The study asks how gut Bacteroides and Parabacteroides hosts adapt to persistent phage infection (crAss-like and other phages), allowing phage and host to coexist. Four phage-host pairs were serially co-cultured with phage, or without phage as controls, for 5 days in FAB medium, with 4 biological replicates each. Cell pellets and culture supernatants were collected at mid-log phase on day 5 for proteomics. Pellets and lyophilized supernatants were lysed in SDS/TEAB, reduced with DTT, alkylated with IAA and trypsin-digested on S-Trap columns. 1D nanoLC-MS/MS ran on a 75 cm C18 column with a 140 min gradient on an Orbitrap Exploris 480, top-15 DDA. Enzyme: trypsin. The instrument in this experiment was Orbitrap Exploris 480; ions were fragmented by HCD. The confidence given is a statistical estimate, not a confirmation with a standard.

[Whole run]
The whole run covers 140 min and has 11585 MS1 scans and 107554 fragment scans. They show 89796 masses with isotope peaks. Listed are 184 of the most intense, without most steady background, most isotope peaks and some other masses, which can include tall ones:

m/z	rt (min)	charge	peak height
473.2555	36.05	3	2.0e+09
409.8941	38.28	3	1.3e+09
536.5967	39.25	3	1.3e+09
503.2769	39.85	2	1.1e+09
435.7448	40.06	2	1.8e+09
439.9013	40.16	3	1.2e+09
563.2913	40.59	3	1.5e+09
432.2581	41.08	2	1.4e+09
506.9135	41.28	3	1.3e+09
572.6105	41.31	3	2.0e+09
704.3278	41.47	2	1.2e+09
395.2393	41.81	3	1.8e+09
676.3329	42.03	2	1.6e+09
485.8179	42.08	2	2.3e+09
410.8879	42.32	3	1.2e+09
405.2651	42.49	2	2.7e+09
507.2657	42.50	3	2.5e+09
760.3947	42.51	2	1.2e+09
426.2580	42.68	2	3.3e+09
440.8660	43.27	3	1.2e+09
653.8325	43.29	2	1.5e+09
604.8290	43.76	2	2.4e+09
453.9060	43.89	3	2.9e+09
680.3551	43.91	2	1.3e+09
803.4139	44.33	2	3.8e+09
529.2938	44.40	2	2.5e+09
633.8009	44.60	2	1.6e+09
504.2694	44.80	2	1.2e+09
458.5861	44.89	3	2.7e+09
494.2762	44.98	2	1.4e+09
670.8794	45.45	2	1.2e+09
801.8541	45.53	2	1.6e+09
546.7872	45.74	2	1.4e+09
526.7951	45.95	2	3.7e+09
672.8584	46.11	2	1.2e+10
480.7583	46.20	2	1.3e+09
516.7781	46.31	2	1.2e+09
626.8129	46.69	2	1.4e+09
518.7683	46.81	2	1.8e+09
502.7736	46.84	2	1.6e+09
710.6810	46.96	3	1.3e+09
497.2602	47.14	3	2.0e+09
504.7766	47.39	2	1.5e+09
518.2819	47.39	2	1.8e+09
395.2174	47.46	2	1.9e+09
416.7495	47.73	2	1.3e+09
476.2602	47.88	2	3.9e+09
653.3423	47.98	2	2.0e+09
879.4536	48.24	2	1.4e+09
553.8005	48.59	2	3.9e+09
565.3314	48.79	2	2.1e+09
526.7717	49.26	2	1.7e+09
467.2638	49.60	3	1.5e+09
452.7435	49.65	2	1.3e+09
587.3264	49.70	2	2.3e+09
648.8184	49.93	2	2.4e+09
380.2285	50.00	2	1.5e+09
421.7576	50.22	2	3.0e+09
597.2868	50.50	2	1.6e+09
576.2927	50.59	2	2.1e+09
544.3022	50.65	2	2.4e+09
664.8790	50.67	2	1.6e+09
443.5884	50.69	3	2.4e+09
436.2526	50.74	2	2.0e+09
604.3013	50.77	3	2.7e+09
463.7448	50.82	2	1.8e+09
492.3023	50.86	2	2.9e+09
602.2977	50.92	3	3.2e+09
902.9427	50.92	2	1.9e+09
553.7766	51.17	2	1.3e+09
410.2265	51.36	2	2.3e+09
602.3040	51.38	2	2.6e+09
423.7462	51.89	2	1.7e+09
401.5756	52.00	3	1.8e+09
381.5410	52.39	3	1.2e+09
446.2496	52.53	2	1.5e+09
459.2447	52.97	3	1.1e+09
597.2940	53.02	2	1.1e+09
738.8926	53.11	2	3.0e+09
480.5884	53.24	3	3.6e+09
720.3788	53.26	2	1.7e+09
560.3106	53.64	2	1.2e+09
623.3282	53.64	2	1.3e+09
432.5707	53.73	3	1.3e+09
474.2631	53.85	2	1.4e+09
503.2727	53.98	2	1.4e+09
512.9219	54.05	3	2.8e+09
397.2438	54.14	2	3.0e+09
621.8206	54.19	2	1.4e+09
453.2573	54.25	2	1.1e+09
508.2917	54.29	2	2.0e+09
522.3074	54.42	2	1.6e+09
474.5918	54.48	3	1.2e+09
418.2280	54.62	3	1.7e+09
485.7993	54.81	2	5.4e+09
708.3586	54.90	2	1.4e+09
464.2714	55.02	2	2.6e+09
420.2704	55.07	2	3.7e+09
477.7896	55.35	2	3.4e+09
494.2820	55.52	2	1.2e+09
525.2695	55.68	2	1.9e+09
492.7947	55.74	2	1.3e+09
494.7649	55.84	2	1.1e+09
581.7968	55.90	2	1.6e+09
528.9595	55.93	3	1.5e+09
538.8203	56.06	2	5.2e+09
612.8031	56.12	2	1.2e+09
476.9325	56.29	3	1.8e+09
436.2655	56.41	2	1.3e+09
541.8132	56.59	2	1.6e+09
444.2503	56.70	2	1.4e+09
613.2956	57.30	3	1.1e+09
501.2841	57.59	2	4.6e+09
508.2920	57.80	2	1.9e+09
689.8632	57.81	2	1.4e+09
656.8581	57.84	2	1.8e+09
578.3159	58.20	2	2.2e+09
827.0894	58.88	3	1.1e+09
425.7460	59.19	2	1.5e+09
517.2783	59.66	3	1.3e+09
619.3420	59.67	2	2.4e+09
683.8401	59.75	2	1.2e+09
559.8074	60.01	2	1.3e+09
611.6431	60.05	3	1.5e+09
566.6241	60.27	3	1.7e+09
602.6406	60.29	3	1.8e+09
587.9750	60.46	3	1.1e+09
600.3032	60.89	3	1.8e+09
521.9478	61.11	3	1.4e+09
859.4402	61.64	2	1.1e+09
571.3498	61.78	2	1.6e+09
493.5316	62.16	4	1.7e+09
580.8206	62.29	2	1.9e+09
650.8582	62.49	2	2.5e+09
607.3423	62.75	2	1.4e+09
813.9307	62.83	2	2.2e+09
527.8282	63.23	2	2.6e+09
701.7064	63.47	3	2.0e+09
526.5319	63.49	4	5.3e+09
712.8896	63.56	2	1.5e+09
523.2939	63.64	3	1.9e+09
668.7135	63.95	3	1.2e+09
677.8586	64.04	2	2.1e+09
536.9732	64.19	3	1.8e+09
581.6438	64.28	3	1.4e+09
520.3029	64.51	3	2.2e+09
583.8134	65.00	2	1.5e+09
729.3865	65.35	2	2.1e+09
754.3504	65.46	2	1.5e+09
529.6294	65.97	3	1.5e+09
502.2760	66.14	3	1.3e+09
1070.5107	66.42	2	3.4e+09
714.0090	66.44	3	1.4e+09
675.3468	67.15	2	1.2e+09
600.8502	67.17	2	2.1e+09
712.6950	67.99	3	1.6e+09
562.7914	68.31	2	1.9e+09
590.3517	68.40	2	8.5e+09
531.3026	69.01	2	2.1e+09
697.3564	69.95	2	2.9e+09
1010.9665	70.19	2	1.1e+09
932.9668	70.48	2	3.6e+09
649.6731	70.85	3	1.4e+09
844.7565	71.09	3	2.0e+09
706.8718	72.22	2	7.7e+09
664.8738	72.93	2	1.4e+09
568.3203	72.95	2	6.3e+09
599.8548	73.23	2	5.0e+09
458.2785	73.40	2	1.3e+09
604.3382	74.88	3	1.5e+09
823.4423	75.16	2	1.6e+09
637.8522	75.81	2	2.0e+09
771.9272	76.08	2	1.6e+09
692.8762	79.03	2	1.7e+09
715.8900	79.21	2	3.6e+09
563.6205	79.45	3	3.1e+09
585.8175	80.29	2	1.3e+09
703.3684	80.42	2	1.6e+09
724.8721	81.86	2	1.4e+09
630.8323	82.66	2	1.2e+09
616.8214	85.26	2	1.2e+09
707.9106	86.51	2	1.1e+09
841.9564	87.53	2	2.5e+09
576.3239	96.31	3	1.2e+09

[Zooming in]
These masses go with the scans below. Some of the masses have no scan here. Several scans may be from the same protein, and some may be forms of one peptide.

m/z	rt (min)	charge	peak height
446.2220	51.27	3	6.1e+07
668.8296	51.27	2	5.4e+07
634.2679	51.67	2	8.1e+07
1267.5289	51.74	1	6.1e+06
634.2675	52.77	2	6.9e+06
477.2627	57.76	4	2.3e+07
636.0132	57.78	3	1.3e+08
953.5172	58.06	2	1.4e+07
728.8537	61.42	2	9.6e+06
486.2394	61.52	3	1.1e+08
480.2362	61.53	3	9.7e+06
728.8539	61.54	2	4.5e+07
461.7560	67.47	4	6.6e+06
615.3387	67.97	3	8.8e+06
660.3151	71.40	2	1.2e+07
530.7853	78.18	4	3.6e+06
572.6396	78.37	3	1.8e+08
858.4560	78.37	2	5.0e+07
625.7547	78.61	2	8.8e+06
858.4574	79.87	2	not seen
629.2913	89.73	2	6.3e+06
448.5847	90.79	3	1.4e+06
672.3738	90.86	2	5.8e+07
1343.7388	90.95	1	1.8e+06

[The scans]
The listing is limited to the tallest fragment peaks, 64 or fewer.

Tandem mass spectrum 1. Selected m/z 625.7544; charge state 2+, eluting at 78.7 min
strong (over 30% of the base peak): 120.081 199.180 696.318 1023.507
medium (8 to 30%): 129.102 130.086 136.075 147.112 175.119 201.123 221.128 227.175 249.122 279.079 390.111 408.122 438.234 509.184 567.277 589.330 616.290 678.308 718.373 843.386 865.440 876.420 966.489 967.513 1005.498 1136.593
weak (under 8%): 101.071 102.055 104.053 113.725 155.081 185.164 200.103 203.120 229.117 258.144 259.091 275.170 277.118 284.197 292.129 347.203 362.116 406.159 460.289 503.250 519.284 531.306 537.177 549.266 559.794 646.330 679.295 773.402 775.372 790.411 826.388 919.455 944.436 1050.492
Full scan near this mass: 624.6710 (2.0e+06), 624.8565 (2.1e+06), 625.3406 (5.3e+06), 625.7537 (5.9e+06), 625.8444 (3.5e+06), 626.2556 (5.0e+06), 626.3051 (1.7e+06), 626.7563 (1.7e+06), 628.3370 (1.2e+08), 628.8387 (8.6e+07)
Suggested sequence: C[+39.9949]YTFEEYQK
P(correct): 0.75
Annotation: 147.112 (y1); 275.170 (y2); 438.234 (y3); 567.277 (y4); 696.318 (y5); 843.386 (y6); 944.436 (y7); 408.122 (b3); 129.102 (y1-H2O); 130.086 (y1-NH3); 258.144 (y2-NH3); 549.266 (y4-H2O); 678.308 (y5-H2O); 679.295 (y5-NH3); 390.111 (b3-H2O); 537.177 (b4-H2O); 279.079 (a2); 406.159 (int FEE); 101.071 (immonium Q); 102.055 (immonium E); 120.081 (immonium F); 136.075 (immonium Y)

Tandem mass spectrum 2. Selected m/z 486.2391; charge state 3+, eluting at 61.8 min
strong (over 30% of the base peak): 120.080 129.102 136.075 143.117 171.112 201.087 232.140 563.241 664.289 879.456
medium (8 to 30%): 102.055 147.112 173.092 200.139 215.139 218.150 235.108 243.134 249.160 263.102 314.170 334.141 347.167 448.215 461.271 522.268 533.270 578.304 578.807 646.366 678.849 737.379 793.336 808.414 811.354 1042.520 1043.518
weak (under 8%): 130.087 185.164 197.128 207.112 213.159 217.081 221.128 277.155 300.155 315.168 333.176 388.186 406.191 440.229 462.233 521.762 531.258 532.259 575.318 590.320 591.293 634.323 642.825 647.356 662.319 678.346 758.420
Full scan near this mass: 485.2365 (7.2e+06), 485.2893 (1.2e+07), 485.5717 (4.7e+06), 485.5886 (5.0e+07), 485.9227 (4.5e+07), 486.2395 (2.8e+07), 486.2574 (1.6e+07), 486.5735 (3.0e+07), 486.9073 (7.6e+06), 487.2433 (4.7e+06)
Suggested sequence: AKDFALFTDTDGR
P(correct): 0.99
Annotation: 232.140 (y2); 347.167 (y3); 448.215 (y4); 563.241 (y5); 664.289 (y6); 811.354 (y7); 200.139 (b2); 315.168 (b3); 462.233 (b4); 533.270 (b5); 334.141 (int DFA); 120.080 (immonium F)
Likely interfering peptide: VAELYAAFEKDAK (3+, m/z 485.59): 147.112 (y1); 171.112 (b2); 218.150 (y2); 300.155 (b3); 333.176 (y3); 461.271 (y4); 737.379 (y6); 808.414 (y7); 879.456 (y8); 1042.520 (y9)

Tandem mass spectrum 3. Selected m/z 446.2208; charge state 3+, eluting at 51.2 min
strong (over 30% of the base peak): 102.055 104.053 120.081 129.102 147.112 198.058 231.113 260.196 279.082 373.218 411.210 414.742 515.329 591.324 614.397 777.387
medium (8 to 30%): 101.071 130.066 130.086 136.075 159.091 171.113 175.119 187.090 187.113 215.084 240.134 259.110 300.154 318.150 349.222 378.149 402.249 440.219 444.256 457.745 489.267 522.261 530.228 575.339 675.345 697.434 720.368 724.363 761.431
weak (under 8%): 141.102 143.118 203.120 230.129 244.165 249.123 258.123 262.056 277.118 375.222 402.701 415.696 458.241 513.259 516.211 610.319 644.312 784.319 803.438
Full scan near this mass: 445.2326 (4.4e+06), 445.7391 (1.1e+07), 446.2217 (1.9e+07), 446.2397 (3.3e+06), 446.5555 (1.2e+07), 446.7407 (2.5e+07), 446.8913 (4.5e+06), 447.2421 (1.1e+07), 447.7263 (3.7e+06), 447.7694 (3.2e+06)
Suggested sequence: QFEEKWNDLK
P(correct): 0.99
Annotation: 147.112 (y1); 260.196 (y2); 375.222 (y3); 489.267 (y4); 675.345 (y5); 803.438 (y6); 129.102 (y1-H2O); 130.086 (y1-NH3); 522.261 (y8-H2O²⁺); 258.123 (b2-H2O); 259.110 (b2-NH3); 516.211 (b4-H2O); 415.696 (b6-H2O²⁺); 530.228 (b8-H2O²⁺); 101.071 (a1); 440.219 (precursor-H2O³⁺); 102.055 (immonium E); 120.081 (immonium F); 159.091 (immonium W)
Likely interfering peptide: MM[+15.9949]VILNR (2+, m/z 446.74): 175.119 (y1); 279.082 (b2); 378.149 (b3); 515.329 (y4); 614.397 (y5); 761.431 (y6)

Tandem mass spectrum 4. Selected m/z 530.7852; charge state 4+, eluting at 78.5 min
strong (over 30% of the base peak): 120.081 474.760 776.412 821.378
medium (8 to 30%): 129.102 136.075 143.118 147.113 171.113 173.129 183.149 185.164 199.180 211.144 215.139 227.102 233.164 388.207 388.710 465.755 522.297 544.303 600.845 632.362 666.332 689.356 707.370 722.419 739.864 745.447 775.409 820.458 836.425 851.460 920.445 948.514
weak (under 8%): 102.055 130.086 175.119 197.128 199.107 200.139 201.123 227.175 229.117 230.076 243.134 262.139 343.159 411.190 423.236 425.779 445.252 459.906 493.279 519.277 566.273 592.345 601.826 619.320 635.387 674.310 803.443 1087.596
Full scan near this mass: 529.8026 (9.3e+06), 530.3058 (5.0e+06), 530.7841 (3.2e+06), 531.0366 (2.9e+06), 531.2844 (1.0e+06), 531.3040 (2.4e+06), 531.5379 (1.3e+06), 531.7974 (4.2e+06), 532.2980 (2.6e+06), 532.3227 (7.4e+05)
Suggested sequence: FTRVDSDVIDNLIIKEDK
P(correct): 0.99
Annotation: 147.113 (y1); 262.139 (y2); 519.277 (y4); 632.362 (y5); 745.447 (y6); 1087.596 (y9); 544.303 (y9²⁺); 600.845 (y10²⁺); 619.320 (b5); 821.378 (b7); 411.190 (b7²⁺); 920.445 (b8); 129.102 (y1-H2O); 130.086 (y1-NH3); 566.273 (b10-NH3²⁺); 343.159 (int IDN); 102.055 (immonium E); 120.081 (immonium F)

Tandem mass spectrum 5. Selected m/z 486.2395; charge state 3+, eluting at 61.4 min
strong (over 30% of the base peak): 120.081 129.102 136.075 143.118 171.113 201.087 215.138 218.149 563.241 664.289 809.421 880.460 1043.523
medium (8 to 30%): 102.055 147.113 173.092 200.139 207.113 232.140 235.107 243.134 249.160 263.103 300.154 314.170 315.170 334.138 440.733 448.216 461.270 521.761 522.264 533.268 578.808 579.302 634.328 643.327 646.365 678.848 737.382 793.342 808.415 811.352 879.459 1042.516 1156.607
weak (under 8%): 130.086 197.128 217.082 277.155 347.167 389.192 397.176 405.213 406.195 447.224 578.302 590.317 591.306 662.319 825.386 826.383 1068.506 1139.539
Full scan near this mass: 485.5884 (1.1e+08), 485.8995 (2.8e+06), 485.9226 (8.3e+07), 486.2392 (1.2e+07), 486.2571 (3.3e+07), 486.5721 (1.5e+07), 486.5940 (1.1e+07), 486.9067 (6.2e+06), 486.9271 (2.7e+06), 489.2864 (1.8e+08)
Same precursor as scan 2 and at about the same time. The peaks in common include scan 2's b3, b5, y2, y3, y4, y5, y6 and y7.
Suggested sequence: AKDFALFTDTDGR
P(correct): 0.99
Annotation: 232.140 (y2); 347.167 (y3); 448.216 (y4); 563.241 (y5); 664.289 (y6); 811.352 (y7); 200.139 (b2); 315.170 (b3); 533.268 (b5); 793.342 (y7-H2O); 397.176 (y7-H2O²⁺); 334.138 (int DFA); 447.224 (int DFAL); 120.081 (immonium F)
Likely interfering peptide: VAELYAAFEKDAK (3+, m/z 485.59): 147.113 (y1); 171.113 (b2); 218.149 (y2); 300.154 (b3); 461.270 (y4); 590.317 (y5); 737.382 (y6); 808.415 (y7); 879.459 (y8); 1042.516 (y9)

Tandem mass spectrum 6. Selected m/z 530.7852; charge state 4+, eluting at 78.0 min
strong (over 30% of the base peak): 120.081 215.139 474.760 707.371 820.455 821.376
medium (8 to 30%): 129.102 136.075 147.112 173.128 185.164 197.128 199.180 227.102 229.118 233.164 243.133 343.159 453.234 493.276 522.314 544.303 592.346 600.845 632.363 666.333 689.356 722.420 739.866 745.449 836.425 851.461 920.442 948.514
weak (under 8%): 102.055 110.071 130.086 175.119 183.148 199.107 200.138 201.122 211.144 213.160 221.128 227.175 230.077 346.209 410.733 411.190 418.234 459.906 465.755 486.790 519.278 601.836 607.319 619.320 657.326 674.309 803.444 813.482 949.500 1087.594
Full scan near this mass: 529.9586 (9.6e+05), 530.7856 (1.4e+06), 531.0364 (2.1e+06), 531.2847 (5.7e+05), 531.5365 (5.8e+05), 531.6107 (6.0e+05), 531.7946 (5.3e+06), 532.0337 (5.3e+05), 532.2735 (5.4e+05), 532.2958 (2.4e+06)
Same precursor as scan 4 and at about the same time. Shared peaks include that scan's b8, y1, y4, y5, y6, y9, y9²⁺ and y10²⁺.
Suggested sequence: FTRVDSDVIDNLIIKEDK
P(correct): 0.99
Annotation: 147.112 (y1); 519.278 (y4); 632.363 (y5); 745.449 (y6); 486.790 (y8²⁺); 1087.594 (y9); 544.303 (y9²⁺); 600.845 (y10²⁺); 619.320 (b5); 821.376 (b7); 411.190 (b7²⁺); 920.442 (b8); 129.102 (y1-H2O); 130.086 (y1-NH3); 221.128 (a2); 343.159 (int IDN); 102.055 (immonium E); 120.081 (immonium F)

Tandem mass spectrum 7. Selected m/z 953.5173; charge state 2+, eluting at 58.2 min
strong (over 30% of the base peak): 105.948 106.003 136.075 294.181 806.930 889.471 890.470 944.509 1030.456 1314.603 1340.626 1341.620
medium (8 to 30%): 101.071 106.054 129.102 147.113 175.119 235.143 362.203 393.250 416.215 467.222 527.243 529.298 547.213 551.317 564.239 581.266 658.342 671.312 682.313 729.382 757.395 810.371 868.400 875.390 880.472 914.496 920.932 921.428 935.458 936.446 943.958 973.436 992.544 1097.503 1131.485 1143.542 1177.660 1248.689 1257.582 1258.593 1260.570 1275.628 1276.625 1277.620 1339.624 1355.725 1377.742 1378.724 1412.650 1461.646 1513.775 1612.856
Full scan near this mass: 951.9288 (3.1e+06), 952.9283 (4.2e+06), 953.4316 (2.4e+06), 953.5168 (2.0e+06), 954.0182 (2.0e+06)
Suggested sequence: KGETLEAGKQEALSAVFK
P(correct): 0.99
Annotation: 147.113 (y1); 294.181 (y2); 393.250 (y3); 551.317 (y5); 992.544 (y9); 1177.660 (y11); 1248.689 (y12); 1377.742 (y13); 889.471 (y17²⁺); 416.215 (b4); 529.298 (b5); 658.342 (b6); 729.382 (b7); 914.496 (b9); 1355.725 (b13); 1513.775 (b15); 757.395 (b15²⁺); 1612.856 (b16); 806.930 (b16²⁺); 880.472 (b17²⁺); 129.102 (y1-H2O); 944.509 (precursor-H2O²⁺); 101.071 (immonium Q)
Likely interfering peptide: YSQNAPLNM[+15.9949]YDEVNTK (2+, m/z 951.93): 362.203 (y3); 564.239 (b5); 868.400 (y7); 1339.624 (y11)

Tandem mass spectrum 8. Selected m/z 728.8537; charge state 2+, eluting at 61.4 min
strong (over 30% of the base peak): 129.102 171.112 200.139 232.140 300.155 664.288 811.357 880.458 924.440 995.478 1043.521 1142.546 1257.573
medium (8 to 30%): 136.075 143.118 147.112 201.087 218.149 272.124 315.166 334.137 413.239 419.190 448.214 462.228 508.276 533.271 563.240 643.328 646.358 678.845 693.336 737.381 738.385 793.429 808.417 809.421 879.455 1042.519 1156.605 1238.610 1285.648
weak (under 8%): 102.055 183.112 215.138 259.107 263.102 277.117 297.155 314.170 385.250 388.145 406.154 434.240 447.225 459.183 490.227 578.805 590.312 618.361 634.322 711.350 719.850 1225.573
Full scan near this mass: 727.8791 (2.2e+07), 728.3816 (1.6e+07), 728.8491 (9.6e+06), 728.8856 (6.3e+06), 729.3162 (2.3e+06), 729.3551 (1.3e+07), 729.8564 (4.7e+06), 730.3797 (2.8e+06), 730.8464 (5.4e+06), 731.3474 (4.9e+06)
The same neutral mass as scan 2, at another charge and at about the same time. Recurring here: that scan's b2, b3, b5, y2, y4, y5, y6 and y7.
Suggested sequence: AKDFALFTDTDGR
P(correct): 0.99
Annotation: 232.140 (y2); 448.214 (y4); 563.240 (y5); 664.288 (y6); 811.357 (y7); 924.440 (y8); 995.478 (y9); 1142.546 (y10); 1257.573 (y11); 693.336 (y12²⁺); 200.139 (b2); 315.166 (b3); 533.271 (b5); 646.358 (b6); 793.429 (b7); 1225.573 (b11); 183.112 (b2-NH3); 297.155 (b3-H2O); 618.361 (a6); 719.850 (precursor-H2O²⁺); 263.102 (int DF); 334.137 (int DFA); 447.225 (int DFAL)
Likely interfering peptide: VAELYAAFEKDAK (2+, m/z 727.88): 147.112 (y1); 171.112 (b2); 218.149 (y2); 300.155 (b3); 413.239 (b4); 590.312 (y5); 737.381 (y6); 808.417 (y7); 879.455 (y8); 1042.519 (y9)

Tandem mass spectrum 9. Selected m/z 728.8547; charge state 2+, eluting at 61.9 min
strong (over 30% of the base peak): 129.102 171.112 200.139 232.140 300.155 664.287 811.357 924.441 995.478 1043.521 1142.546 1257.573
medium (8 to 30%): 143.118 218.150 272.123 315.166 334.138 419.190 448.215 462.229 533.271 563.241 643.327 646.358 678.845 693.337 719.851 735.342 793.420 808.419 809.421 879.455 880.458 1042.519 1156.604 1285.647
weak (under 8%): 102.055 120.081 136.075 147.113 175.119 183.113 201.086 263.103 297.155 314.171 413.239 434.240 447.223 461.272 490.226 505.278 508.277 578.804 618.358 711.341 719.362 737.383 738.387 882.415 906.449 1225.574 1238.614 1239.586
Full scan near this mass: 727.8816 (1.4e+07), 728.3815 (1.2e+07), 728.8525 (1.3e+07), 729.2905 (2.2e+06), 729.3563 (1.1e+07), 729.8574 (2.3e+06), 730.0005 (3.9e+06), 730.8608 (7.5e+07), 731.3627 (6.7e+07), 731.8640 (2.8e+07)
Same neutral mass as scan 2, at another charge and at about the same time. The peaks in common include scan 2's b3, b4, b5, y2, y4, y5, y6 and y7.
Suggested sequence: AKDFALFTDTDGR
P(correct): 0.99
Annotation: 175.119 (y1); 232.140 (y2); 448.215 (y4); 563.241 (y5); 664.287 (y6); 811.357 (y7); 924.441 (y8); 995.478 (y9); 1142.546 (y10); 1257.573 (y11); 693.337 (y12²⁺); 200.139 (b2); 315.166 (b3); 462.229 (b4); 533.271 (b5); 646.358 (b6); 793.420 (b7); 1225.574 (b11); 183.113 (b2-NH3); 297.155 (b3-H2O); 434.240 (a4); 505.278 (a5); 618.358 (a6); 719.851 (precursor-H2O²⁺); 263.103 (int DF); 334.138 (int DFA); 447.223 (int DFAL); 120.081 (immonium F)
Likely interfering peptide: VAELYAAFEKDAK (2+, m/z 727.88): 147.113 (y1); 171.112 (b2); 218.150 (y2); 300.155 (b3); 413.239 (b4); 461.272 (y4); 737.383 (y6); 808.419 (y7); 879.455 (y8); 1042.519 (y9)

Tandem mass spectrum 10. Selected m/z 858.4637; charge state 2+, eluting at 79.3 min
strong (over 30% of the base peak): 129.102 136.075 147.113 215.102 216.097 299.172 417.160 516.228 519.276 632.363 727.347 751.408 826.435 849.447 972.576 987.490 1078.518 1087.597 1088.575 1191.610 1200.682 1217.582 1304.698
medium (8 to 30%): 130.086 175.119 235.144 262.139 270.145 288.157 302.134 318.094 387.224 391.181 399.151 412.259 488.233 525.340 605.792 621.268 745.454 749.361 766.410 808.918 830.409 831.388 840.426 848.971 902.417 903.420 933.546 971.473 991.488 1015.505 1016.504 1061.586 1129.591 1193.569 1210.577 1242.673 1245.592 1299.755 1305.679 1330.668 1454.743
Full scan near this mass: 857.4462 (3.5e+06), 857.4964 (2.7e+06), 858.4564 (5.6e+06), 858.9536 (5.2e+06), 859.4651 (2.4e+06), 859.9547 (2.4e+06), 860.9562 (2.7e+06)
Compared with scan 4, the neutral mass is about 404.20 Da lighter. Recurring here: that scan's y1, y2, y4, y5, y6 and y9.
Suggested sequence: VDSDVIDNLIIKEDK
P(correct): 0.90
Annotation: 147.113 (y1); 262.139 (y2); 391.181 (y3); 519.276 (y4); 632.363 (y5); 745.454 (y6); 972.576 (y8); 1087.597 (y9); 1200.682 (y10); 1299.755 (y11); 751.408 (y13²⁺); 808.918 (y14²⁺); 215.102 (b2); 302.134 (b3); 417.160 (b4); 516.228 (b5); 971.473 (b9); 129.102 (y1-H2O); 130.086 (y1-NH3); 399.151 (b4-H2O); 488.233 (a5); 849.447 (precursor-H2O²⁺); 318.094 (int DSD)

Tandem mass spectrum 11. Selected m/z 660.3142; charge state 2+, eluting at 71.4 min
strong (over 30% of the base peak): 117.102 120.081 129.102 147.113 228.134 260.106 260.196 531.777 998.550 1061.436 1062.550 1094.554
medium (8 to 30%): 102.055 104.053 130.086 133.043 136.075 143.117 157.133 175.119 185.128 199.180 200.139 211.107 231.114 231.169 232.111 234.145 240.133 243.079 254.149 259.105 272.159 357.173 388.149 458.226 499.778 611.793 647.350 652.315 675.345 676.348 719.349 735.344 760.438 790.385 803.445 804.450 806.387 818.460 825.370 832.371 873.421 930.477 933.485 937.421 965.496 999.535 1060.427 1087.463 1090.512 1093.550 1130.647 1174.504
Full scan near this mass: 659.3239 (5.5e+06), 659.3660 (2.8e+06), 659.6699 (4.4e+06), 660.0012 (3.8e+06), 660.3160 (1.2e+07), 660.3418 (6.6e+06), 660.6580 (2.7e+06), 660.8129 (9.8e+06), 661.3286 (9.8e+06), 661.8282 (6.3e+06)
Relative to scan 3, the neutral mass is about 17.03 Da lighter. Recurring here: scan 3's y1, y2, y5 and y6.
Suggested sequence: [-17.0265]-QFEEKWNDLK
P(correct): 0.99
Annotation: 147.113 (y1); 260.196 (y2); 675.345 (y5); 803.445 (y6); 259.105 (b2); 388.149 (b3); 1060.427 (b8); 129.102 (y1-H2O); 130.086 (y1-NH3); 458.226 (y7-NH3²⁺); 231.114 (a2); 102.055 (immonium E); 120.081 (immonium F)

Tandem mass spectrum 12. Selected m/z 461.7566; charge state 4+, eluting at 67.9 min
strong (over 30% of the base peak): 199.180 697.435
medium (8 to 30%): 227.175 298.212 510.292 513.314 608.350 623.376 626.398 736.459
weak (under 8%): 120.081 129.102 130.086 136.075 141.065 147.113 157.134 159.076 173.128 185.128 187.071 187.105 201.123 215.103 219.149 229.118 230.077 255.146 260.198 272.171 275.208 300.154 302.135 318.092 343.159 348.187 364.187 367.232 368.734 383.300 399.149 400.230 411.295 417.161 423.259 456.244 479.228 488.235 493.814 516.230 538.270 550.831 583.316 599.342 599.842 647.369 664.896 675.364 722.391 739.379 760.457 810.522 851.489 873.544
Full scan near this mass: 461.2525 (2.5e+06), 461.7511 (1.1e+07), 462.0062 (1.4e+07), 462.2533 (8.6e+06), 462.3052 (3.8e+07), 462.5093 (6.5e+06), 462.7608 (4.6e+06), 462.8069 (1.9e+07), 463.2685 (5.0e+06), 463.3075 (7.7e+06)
Compared with scan 10, the neutral mass is about 128.08 Da heavier. Shared peaks include scan 10's b2, b3, b4, b5 and y1. Moved by the same mass: scan 10's y4 to 647.369 (y5 here), y5 to 760.457 (y6 here), y6 to 873.544 (y7 here).
Suggested sequence: VDSDVIDNLIIKEDKK
P(correct): 0.90
Annotation: 147.113 (y1); 275.208 (y2); 647.369 (y5); 760.457 (y6); 873.544 (y7); 493.814 (y8²⁺); 550.831 (y9²⁺); 608.350 (y10²⁺); 664.896 (y11²⁺); 215.103 (b2); 302.135 (b3); 417.161 (b4); 516.230 (b5); 129.102 (y1-H2O); 130.086 (y1-NH3); 599.342 (y10-H2O²⁺); 599.842 (y10-NH3²⁺); 399.149 (b4-H2O); 187.105 (a2); 488.235 (a5)
Likely interfering peptide: IIAILQPR (2+, m/z 462.30): 227.175 (b2); 272.171 (y2); 298.212 (b3); 400.230 (y3); 411.295 (b4); 513.314 (y4); 626.398 (y5); 697.435 (y6); 810.522 (y7)

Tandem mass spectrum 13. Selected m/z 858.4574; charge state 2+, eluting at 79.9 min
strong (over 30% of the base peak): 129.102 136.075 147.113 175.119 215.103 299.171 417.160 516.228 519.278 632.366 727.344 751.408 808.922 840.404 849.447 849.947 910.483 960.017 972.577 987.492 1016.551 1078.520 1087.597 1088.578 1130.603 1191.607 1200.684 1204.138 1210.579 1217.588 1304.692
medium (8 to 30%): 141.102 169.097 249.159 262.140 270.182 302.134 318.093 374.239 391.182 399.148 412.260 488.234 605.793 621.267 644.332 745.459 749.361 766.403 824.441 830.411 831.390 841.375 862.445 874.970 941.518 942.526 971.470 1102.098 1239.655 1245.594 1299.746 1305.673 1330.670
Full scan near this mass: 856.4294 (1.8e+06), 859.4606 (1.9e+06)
The same precursor as scan 10. Shared peaks include scan 10's y4, y5, y8, y9, y10, y11, y13²⁺ and y14²⁺.
Suggested sequence: VDSDVIDNLIIKEDK
P(correct): 0.99
Annotation: 147.113 (y1); 262.140 (y2); 391.182 (y3); 519.278 (y4); 632.366 (y5); 972.577 (y8); 1087.597 (y9); 1200.684 (y10); 1299.746 (y11); 751.408 (y13²⁺); 808.922 (y14²⁺); 215.103 (b2); 302.134 (b3); 417.160 (b4); 516.228 (b5); 971.470 (b9); 129.102 (y1-H2O); 399.148 (b4-H2O); 488.234 (a5); 849.447 (precursor-H2O²⁺); 849.947 (precursor-NH3²⁺); 318.093 (int DSD)

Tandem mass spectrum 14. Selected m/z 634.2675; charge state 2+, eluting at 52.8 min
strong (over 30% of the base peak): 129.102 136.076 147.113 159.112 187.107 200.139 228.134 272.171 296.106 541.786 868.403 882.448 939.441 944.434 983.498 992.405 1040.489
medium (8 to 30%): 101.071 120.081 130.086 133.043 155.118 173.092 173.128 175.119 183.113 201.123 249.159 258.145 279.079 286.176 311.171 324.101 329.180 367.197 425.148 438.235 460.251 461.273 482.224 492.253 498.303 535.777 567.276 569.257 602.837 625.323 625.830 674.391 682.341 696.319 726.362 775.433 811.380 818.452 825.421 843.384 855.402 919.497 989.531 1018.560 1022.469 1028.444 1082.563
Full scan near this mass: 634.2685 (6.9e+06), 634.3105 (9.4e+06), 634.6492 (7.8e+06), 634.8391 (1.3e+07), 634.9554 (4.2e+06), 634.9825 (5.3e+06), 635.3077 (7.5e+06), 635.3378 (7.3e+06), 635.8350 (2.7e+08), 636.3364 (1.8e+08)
Suggested sequence: C[+57.0215]YTFEEYQK
P(correct): 0.99
Annotation: 147.113 (y1); 438.235 (y3); 567.276 (y4); 696.319 (y5); 843.384 (y6); 944.434 (y7); 324.101 (b2); 425.148 (b3); 129.102 (y1-H2O); 130.086 (y1-NH3); 258.145 (y2-NH3); 133.043 (a1); 296.106 (a2); 101.071 (immonium Q); 120.081 (immonium F); 136.076 (immonium Y)
Likely interfering peptide: SVVTGVEM[+15.9949]FRK (2+, m/z 634.84): 187.107 (b2); 286.176 (b3); 726.362 (y5); 882.448 (y7); 983.498 (y8); 1082.563 (y9)

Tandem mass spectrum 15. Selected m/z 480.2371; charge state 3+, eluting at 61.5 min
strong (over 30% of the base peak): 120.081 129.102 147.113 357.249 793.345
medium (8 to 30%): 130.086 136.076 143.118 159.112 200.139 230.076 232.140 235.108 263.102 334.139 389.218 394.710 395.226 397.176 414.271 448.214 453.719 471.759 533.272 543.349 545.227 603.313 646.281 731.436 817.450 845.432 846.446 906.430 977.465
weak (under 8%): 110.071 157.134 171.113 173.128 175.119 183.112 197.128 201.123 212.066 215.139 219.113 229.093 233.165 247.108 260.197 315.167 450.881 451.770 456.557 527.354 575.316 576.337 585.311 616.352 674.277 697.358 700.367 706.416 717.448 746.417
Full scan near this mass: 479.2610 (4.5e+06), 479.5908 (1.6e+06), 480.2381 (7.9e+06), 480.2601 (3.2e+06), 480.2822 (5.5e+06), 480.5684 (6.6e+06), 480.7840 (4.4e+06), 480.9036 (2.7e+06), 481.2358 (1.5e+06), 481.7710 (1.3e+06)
Relative to scan 8, the neutral mass is about 18.00 Da lighter. Recurring here: scan 8's b2, b3, b5, y2 and y4. Shifted by that mass: that scan's y5 to 545.227, y6 to 646.281, y7 to 793.345, y8 to 906.430, y9 to 977.465.
Suggested sequence: AKDFALFTD[-18.0106]TDGR
P(correct): 0.65
Alternative assignments: AKDFALFT[-18.0106]DTDGR (confidence 0.15)
Annotation (first sequence): 175.119 (y1); 232.140 (y2); 448.214 (y4); 545.227 (y5); 646.281 (y6); 793.345 (y7); 397.176 (y7²⁺); 906.430 (y8); 453.719 (y8²⁺); 977.465 (y9); 456.557 (y12³⁺); 200.139 (b2); 315.167 (b3); 533.272 (b5); 183.112 (b2-NH3); 334.139 (int DFA); 120.081 (immonium F)

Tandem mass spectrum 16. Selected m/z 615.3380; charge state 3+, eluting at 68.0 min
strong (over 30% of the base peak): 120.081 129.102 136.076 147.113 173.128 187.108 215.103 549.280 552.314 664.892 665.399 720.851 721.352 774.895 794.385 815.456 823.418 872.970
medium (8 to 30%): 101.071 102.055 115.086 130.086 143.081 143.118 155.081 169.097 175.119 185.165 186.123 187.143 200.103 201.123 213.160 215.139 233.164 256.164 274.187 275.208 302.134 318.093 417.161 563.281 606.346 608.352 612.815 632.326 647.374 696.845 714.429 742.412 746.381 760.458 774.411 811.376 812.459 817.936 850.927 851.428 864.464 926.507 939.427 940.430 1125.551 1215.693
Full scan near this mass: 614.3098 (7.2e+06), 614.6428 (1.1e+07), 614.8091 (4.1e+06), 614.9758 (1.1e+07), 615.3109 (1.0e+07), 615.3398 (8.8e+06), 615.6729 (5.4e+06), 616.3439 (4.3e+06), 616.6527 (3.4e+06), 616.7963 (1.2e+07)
Same neutral mass as scan 12, in a different charge state and at about the same time. The peaks in common include scan 12's b3, b4, y1, y2, y5, y6, y10²⁺ and y11²⁺.
Suggested sequence: VDSDVIDNLIIKEDKK
P(correct): 0.99
Annotation: 147.113 (y1); 275.208 (y2); 647.374 (y5); 760.458 (y6); 1215.693 (y10); 608.352 (y10²⁺); 664.892 (y11²⁺); 714.429 (y12²⁺); 815.456 (y14²⁺); 872.970 (y15²⁺); 215.103 (b2); 302.134 (b3); 417.161 (b4); 129.102 (y1-H2O); 130.086 (y1-NH3); 864.464 (y15-NH3²⁺); 187.108 (a2); 318.093 (int DSD); 102.055 (immonium E); 665.399 (y11²⁺ iso1)

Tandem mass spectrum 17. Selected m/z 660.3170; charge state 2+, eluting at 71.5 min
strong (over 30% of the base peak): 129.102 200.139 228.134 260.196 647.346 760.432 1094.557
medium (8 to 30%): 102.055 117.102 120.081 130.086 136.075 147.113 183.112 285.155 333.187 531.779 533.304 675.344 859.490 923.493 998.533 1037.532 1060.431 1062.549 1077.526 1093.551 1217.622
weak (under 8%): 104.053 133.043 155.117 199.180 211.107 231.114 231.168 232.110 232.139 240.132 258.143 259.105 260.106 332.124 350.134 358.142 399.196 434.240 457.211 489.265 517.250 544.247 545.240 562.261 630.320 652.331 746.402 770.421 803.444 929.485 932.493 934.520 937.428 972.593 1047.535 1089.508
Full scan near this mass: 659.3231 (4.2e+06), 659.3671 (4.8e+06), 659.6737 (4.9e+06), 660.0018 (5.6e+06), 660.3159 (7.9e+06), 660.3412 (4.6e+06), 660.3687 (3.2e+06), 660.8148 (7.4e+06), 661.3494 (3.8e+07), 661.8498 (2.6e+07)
The same precursor as scan 11 and at about the same time. Recurring here: that scan's b2, b8, y1, y2, y5 and y6.
Suggested sequence: [-17.0265]-QFEEKWNDLK
P(correct): 0.99
Annotation: 147.113 (y1); 260.196 (y2); 489.265 (y4); 675.344 (y5); 803.444 (y6); 932.493 (y7); 259.105 (b2); 1060.431 (b8); 129.102 (y1-H2O); 130.086 (y1-NH3); 231.114 (a2); 102.055 (immonium E); 120.081 (immonium F)

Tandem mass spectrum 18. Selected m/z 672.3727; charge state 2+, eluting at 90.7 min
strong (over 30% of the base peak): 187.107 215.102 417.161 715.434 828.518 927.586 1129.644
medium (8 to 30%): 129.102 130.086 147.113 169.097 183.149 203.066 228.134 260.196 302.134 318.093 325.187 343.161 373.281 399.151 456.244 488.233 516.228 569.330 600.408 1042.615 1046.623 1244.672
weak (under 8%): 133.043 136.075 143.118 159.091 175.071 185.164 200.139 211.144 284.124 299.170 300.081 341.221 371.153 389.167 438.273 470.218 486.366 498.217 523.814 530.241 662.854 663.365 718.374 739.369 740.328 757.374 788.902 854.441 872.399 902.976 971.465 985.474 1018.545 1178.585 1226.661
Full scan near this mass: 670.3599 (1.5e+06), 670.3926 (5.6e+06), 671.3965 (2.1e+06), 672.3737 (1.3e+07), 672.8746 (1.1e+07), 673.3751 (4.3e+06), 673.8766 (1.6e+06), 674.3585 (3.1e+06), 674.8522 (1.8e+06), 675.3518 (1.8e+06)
Compared with scan 13, this peptide measures about 372.17 Da lighter. Shared peaks include that scan's b2, b3, b4, b5, b9 and y1. Shifted by that mass: scan 13's y5 to 260.196 (y2 here), y8 to 600.408 (y5 here), y9 to 715.434 (y6 here), y10 to 828.518 (y7 here), y11 to 927.586 (y8 here).
Suggested sequence: VDSDVIDNLIIK
P(correct): 0.99
Annotation: 147.113 (y1); 260.196 (y2); 373.281 (y3); 486.366 (y4); 600.408 (y5); 715.434 (y6); 828.518 (y7); 927.586 (y8); 1042.615 (y9); 1129.644 (y10); 1244.672 (y11); 215.102 (b2); 302.134 (b3); 417.161 (b4); 516.228 (b5); 971.465 (b9); 129.102 (y1-H2O); 130.086 (y1-NH3); 1226.661 (y11-H2O); 284.124 (b3-H2O); 399.151 (b4-H2O); 498.217 (b5-H2O); 187.107 (a2); 389.167 (a4); 488.233 (a5); 663.365 (precursor-H2O²⁺); 175.071 (int DS-CO); 200.139 (int NL-CO); 203.066 (int DS); 228.134 (int NL); 300.081 (int DSD-H2O); 318.093 (int DSD); 343.161 (int IDN); 456.244 (int IDNL)

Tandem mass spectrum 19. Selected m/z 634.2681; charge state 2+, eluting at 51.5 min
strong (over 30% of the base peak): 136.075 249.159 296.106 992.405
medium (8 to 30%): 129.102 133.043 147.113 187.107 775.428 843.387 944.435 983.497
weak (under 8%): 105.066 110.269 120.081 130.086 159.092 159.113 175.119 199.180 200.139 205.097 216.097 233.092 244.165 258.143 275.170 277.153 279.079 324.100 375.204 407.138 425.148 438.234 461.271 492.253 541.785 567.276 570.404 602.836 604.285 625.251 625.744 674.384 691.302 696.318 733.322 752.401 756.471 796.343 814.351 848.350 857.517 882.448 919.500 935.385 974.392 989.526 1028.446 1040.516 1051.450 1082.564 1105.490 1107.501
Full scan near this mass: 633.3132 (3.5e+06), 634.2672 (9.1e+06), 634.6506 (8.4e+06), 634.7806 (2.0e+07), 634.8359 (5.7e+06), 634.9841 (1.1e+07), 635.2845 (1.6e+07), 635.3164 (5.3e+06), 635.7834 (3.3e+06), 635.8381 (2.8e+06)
The same precursor as scan 14. The peaks in common include scan 14's b2, b3, y1, y3, y4, y5, y6 and y7.
Suggested sequence: C[+57.0215]YTFEEYQK
P(correct): 0.99
Annotation: 147.113 (y1); 275.170 (y2); 438.234 (y3); 567.276 (y4); 696.318 (y5); 843.387 (y6); 944.435 (y7); 1107.501 (y8); 324.100 (b2); 425.148 (b3); 129.102 (y1-H2O); 130.086 (y1-NH3); 258.143 (y2-NH3); 407.138 (b3-H2O); 133.043 (a1); 296.106 (a2); 120.081 (immonium F); 136.075 (immonium Y)
Likely interfering peptide: YIGSDENWER (2+, m/z 634.78): 175.119 (y1); 277.153 (b2); 604.285 (y4); 733.322 (y5); 848.350 (y6); 935.385 (y7); 992.405 (y8); 1105.490 (y9)

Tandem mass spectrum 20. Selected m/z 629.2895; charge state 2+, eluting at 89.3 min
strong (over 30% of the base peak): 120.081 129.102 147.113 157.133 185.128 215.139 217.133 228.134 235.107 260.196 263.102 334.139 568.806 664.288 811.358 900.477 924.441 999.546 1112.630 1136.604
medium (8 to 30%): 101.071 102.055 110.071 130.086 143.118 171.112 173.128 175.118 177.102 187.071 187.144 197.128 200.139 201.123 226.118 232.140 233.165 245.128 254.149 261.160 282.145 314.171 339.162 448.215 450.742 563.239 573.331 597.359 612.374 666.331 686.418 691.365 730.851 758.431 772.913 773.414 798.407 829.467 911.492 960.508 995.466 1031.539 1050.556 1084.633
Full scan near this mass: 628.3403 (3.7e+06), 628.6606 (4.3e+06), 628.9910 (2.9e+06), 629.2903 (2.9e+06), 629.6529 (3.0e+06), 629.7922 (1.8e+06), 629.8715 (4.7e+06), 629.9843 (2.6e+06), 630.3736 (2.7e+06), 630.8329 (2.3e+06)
Against scan 8, the neutral mass is about 199.13 Da lighter. Recurring here: scan 8's y2, y4, y5, y6, y7 and y8. Moved by the same mass: scan 8's b5 to 334.139 (b3 here).
Suggested sequence: DFALFTDTDGR
P(correct): 0.99
Annotation: 175.118 (y1); 232.140 (y2); 448.215 (y4); 563.239 (y5); 664.288 (y6); 811.358 (y7); 924.441 (y8); 263.102 (b2); 334.139 (b3); 235.107 (a2); 120.081 (immonium F)
Likely interfering peptide: AIEIEEGNAMAHYLLGR (3+, m/z 629.65): 185.128 (b2); 314.171 (b3); 758.431 (y6); 829.467 (y7); 960.508 (y8); 1031.539 (y9)

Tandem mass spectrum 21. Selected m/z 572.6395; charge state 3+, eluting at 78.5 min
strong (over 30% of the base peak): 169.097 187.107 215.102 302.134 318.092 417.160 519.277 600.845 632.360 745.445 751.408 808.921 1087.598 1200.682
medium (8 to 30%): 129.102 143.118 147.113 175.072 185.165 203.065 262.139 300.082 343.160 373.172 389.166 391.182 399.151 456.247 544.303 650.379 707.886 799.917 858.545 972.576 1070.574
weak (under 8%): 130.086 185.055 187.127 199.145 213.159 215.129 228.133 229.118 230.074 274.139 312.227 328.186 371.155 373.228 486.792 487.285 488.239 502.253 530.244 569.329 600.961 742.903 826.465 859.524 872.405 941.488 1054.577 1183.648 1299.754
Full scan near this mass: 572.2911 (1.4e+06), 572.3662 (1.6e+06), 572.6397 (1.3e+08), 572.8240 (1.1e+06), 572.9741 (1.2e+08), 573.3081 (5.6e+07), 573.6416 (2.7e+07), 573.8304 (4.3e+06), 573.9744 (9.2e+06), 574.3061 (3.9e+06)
Same neutral mass as scan 13, in a different charge state. Shared peaks include that scan's y4, y5, y8, y9, y10, y11, y13²⁺ and y14²⁺.
Suggested sequence: VDSDVIDNLIIKEDK
P(correct): 0.99
Annotation: 147.113 (y1); 262.139 (y2); 391.182 (y3); 519.277 (y4); 632.360 (y5); 745.445 (y6); 373.228 (y6²⁺); 972.576 (y8); 486.792 (y8²⁺); 1087.598 (y9); 544.303 (y9²⁺); 1200.682 (y10); 600.845 (y10²⁺); 1299.754 (y11); 650.379 (y11²⁺); 707.886 (y12²⁺); 751.408 (y13²⁺); 808.921 (y14²⁺); 215.102 (b2); 302.134 (b3); 417.160 (b4); 129.102 (y1-H2O); 130.086 (y1-NH3); 373.172 (y3-H2O); 502.253 (y4-NH3); 1070.574 (y9-NH3); 1183.648 (y10-NH3); 799.917 (y14-H2O²⁺); 399.151 (b4-H2O); 187.107 (a2); 274.139 (a3); 389.166 (a4); 175.072 (int DS-CO); 185.055 (int DS-H2O); 185.165 (int VI-CO); 203.065 (int DS); 213.159 (int VI); 228.133 (int NL); 229.118 (int ID); 300.082 (int DSD-H2O); 318.092 (int DSD); 328.186 (int DVI); 343.160 (int IDN); 456.247 (int IDNL)

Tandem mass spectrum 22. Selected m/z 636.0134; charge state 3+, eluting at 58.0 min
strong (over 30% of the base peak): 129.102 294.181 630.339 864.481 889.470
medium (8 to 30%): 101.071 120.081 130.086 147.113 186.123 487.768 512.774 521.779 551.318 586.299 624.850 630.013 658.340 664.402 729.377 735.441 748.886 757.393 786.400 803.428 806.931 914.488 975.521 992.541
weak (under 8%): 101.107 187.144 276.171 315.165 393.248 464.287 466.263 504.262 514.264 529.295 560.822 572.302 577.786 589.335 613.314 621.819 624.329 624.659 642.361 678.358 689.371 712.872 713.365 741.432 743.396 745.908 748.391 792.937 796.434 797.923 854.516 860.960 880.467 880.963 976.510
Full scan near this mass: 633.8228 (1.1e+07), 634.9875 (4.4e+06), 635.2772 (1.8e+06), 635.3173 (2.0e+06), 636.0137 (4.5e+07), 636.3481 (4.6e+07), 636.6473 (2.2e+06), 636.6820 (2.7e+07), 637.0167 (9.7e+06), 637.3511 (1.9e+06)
The same neutral mass as scan 7, in a different charge state and at about the same time. Recurring here: that scan's b16²⁺, b17²⁺, y1, y2, y3, y5, y9 and y17²⁺.
Suggested sequence: KGETLEAGKQEALSAVFK
P(correct): 0.99
Annotation: 147.113 (y1); 294.181 (y2); 393.248 (y3); 464.287 (y4); 551.318 (y5); 664.402 (y6); 735.441 (y7); 864.481 (y8); 992.541 (y9); 560.822 (y10²⁺); 589.335 (y11²⁺); 624.850 (y12²⁺); 689.371 (y13²⁺); 745.908 (y14²⁺); 796.434 (y15²⁺); 860.960 (y16²⁺); 889.470 (y17²⁺); 186.123 (b2); 315.165 (b3); 529.295 (b5); 658.340 (b6); 729.377 (b7); 786.400 (b8); 914.488 (b9); 521.779 (b10²⁺); 586.299 (b11²⁺); 621.819 (b12²⁺); 678.358 (b13²⁺); 757.393 (b15²⁺); 806.931 (b16²⁺); 880.467 (b17²⁺); 129.102 (y1-H2O); 130.086 (y1-NH3); 276.171 (y2-H2O); 975.521 (y9-NH3); 487.768 (y9-H2O²⁺); 880.963 (y17-NH3²⁺); 512.774 (b10-H2O²⁺); 577.786 (b11-NH3²⁺); 712.872 (b14-H2O²⁺); 713.365 (b14-NH3²⁺); 748.391 (b15-H2O²⁺); 748.886 (b15-NH3²⁺); 797.923 (b16-H2O²⁺); 101.107 (a1); 630.013 (precursor-H2O³⁺); 630.339 (precursor-NH3³⁺); 101.071 (immonium Q); 120.081 (immonium F)

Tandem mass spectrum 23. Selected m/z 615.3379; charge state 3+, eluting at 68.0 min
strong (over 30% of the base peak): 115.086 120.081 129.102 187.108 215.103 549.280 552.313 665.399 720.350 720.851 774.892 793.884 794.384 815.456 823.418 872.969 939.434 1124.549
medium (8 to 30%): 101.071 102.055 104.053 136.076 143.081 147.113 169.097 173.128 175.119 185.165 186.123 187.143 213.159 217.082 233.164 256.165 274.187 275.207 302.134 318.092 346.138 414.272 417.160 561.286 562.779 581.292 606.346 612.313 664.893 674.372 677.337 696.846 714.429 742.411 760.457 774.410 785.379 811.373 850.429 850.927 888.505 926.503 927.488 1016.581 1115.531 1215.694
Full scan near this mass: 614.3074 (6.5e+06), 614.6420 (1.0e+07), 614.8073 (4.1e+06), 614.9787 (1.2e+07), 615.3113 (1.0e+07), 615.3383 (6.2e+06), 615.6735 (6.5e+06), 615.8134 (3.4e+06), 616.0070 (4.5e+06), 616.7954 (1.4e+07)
Same precursor as scan 16 and at about the same time. Recurring here: that scan's y1, y2, y6, y10, y11²⁺, y12²⁺, y14²⁺ and y15²⁺.
Suggested sequence: VDSDVIDNLIIKEDKK
P(correct): 0.99
Annotation: 147.113 (y1); 275.207 (y2); 760.457 (y6); 1215.694 (y10); 664.893 (y11²⁺); 714.429 (y12²⁺); 815.456 (y14²⁺); 872.969 (y15²⁺); 215.103 (b2); 302.134 (b3); 417.160 (b4); 129.102 (y1-H2O); 187.108 (a2); 102.055 (immonium E)
Likely interfering peptide: AAIFSKVGKQTEC[+57.0215]FVR (3+, m/z 614.32): 143.081 (b2); 175.119 (y1); 256.165 (b3); 274.187 (y2); 811.373 (y6); 939.434 (y7); 1124.549 (y9)

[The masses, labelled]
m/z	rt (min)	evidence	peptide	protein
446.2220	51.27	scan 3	QFEEKWNDLK	Chaperone protein HtpG (A0AAQ0LRB9)
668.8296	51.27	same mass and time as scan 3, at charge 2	QFEEKWNDLK	Chaperone protein HtpG (A0AAQ0LRB9)
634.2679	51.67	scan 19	C[+57.0215]YTFEEYQK	Chaperone protein HtpG (A0AAQ0LRB9)
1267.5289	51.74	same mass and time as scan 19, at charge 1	C[+57.0215]YTFEEYQK	Chaperone protein HtpG (A0AAQ0LRB9)
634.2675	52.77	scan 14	C[+57.0215]YTFEEYQK	Chaperone protein HtpG (A0AAQ0LRB9)
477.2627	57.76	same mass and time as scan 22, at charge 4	KGETLEAGKQEALSAVFK	Chaperone protein HtpG (A0AAQ0LRB9)
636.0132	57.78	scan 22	KGETLEAGKQEALSAVFK	Chaperone protein HtpG (A0AAQ0LRB9)
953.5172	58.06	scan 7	KGETLEAGKQEALSAVFK	Chaperone protein HtpG (A0AAQ0LRB9)
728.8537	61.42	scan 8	AKDFALFTDTDGR	Chaperone protein HtpG (A0AAQ0LRB9)
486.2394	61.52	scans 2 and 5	AKDFALFTDTDGR	Chaperone protein HtpG (A0AAQ0LRB9)
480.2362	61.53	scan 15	AKDFALFTD[-18.0106]TDGR (site uncertain)	Chaperone protein HtpG (A0AAQ0LRB9)
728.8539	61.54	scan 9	AKDFALFTDTDGR	Chaperone protein HtpG (A0AAQ0LRB9)
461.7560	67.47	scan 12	VDSDVIDNLIIKEDKK	Chaperone protein HtpG (A0AAQ0LRB9)
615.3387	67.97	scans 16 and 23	VDSDVIDNLIIKEDKK	Chaperone protein HtpG (A0AAQ0LRB9)
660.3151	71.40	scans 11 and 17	[-17.0265]-QFEEKWNDLK	Chaperone protein HtpG (A0AAQ0LRB9)
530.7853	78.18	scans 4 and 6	FTRVDSDVIDNLIIKEDK	Chaperone protein HtpG (A0AAQ0LRB9)
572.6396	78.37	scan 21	VDSDVIDNLIIKEDK	Chaperone protein HtpG (A0AAQ0LRB9)
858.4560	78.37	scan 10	VDSDVIDNLIIKEDK	Chaperone protein HtpG (A0AAQ0LRB9)
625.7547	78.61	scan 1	C[+39.9949]YTFEEYQK (uncertain)	Chaperone protein HtpG (A0AAQ0LRB9), if the peptide is right
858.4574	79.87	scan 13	VDSDVIDNLIIKEDK	Chaperone protein HtpG (A0AAQ0LRB9)
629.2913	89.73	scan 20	DFALFTDTDGR	Chaperone protein HtpG (A0AAQ0LRB9)
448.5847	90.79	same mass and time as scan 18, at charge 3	VDSDVIDNLIIK	Chaperone protein HtpG (A0AAQ0LRB9)
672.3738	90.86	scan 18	VDSDVIDNLIIK	Chaperone protein HtpG (A0AAQ0LRB9)
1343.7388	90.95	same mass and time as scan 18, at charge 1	VDSDVIDNLIIK	Chaperone protein HtpG (A0AAQ0LRB9)

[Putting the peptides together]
- Scans 2, 3, 4, 5, 6, 7, 8, 9, 10, 11, 12, 13, 14, 15, 16, 17, 18, 19, 20, 21, 22 and 23: 9 peptides of Chaperone protein HtpG (DWX27_05460, A0AAQ0LRB9, Bacteroides intestinalis). These scans cover residues 360-369, 386-407 and 469-504 of its 681 residues. Scan 1 may belong here too.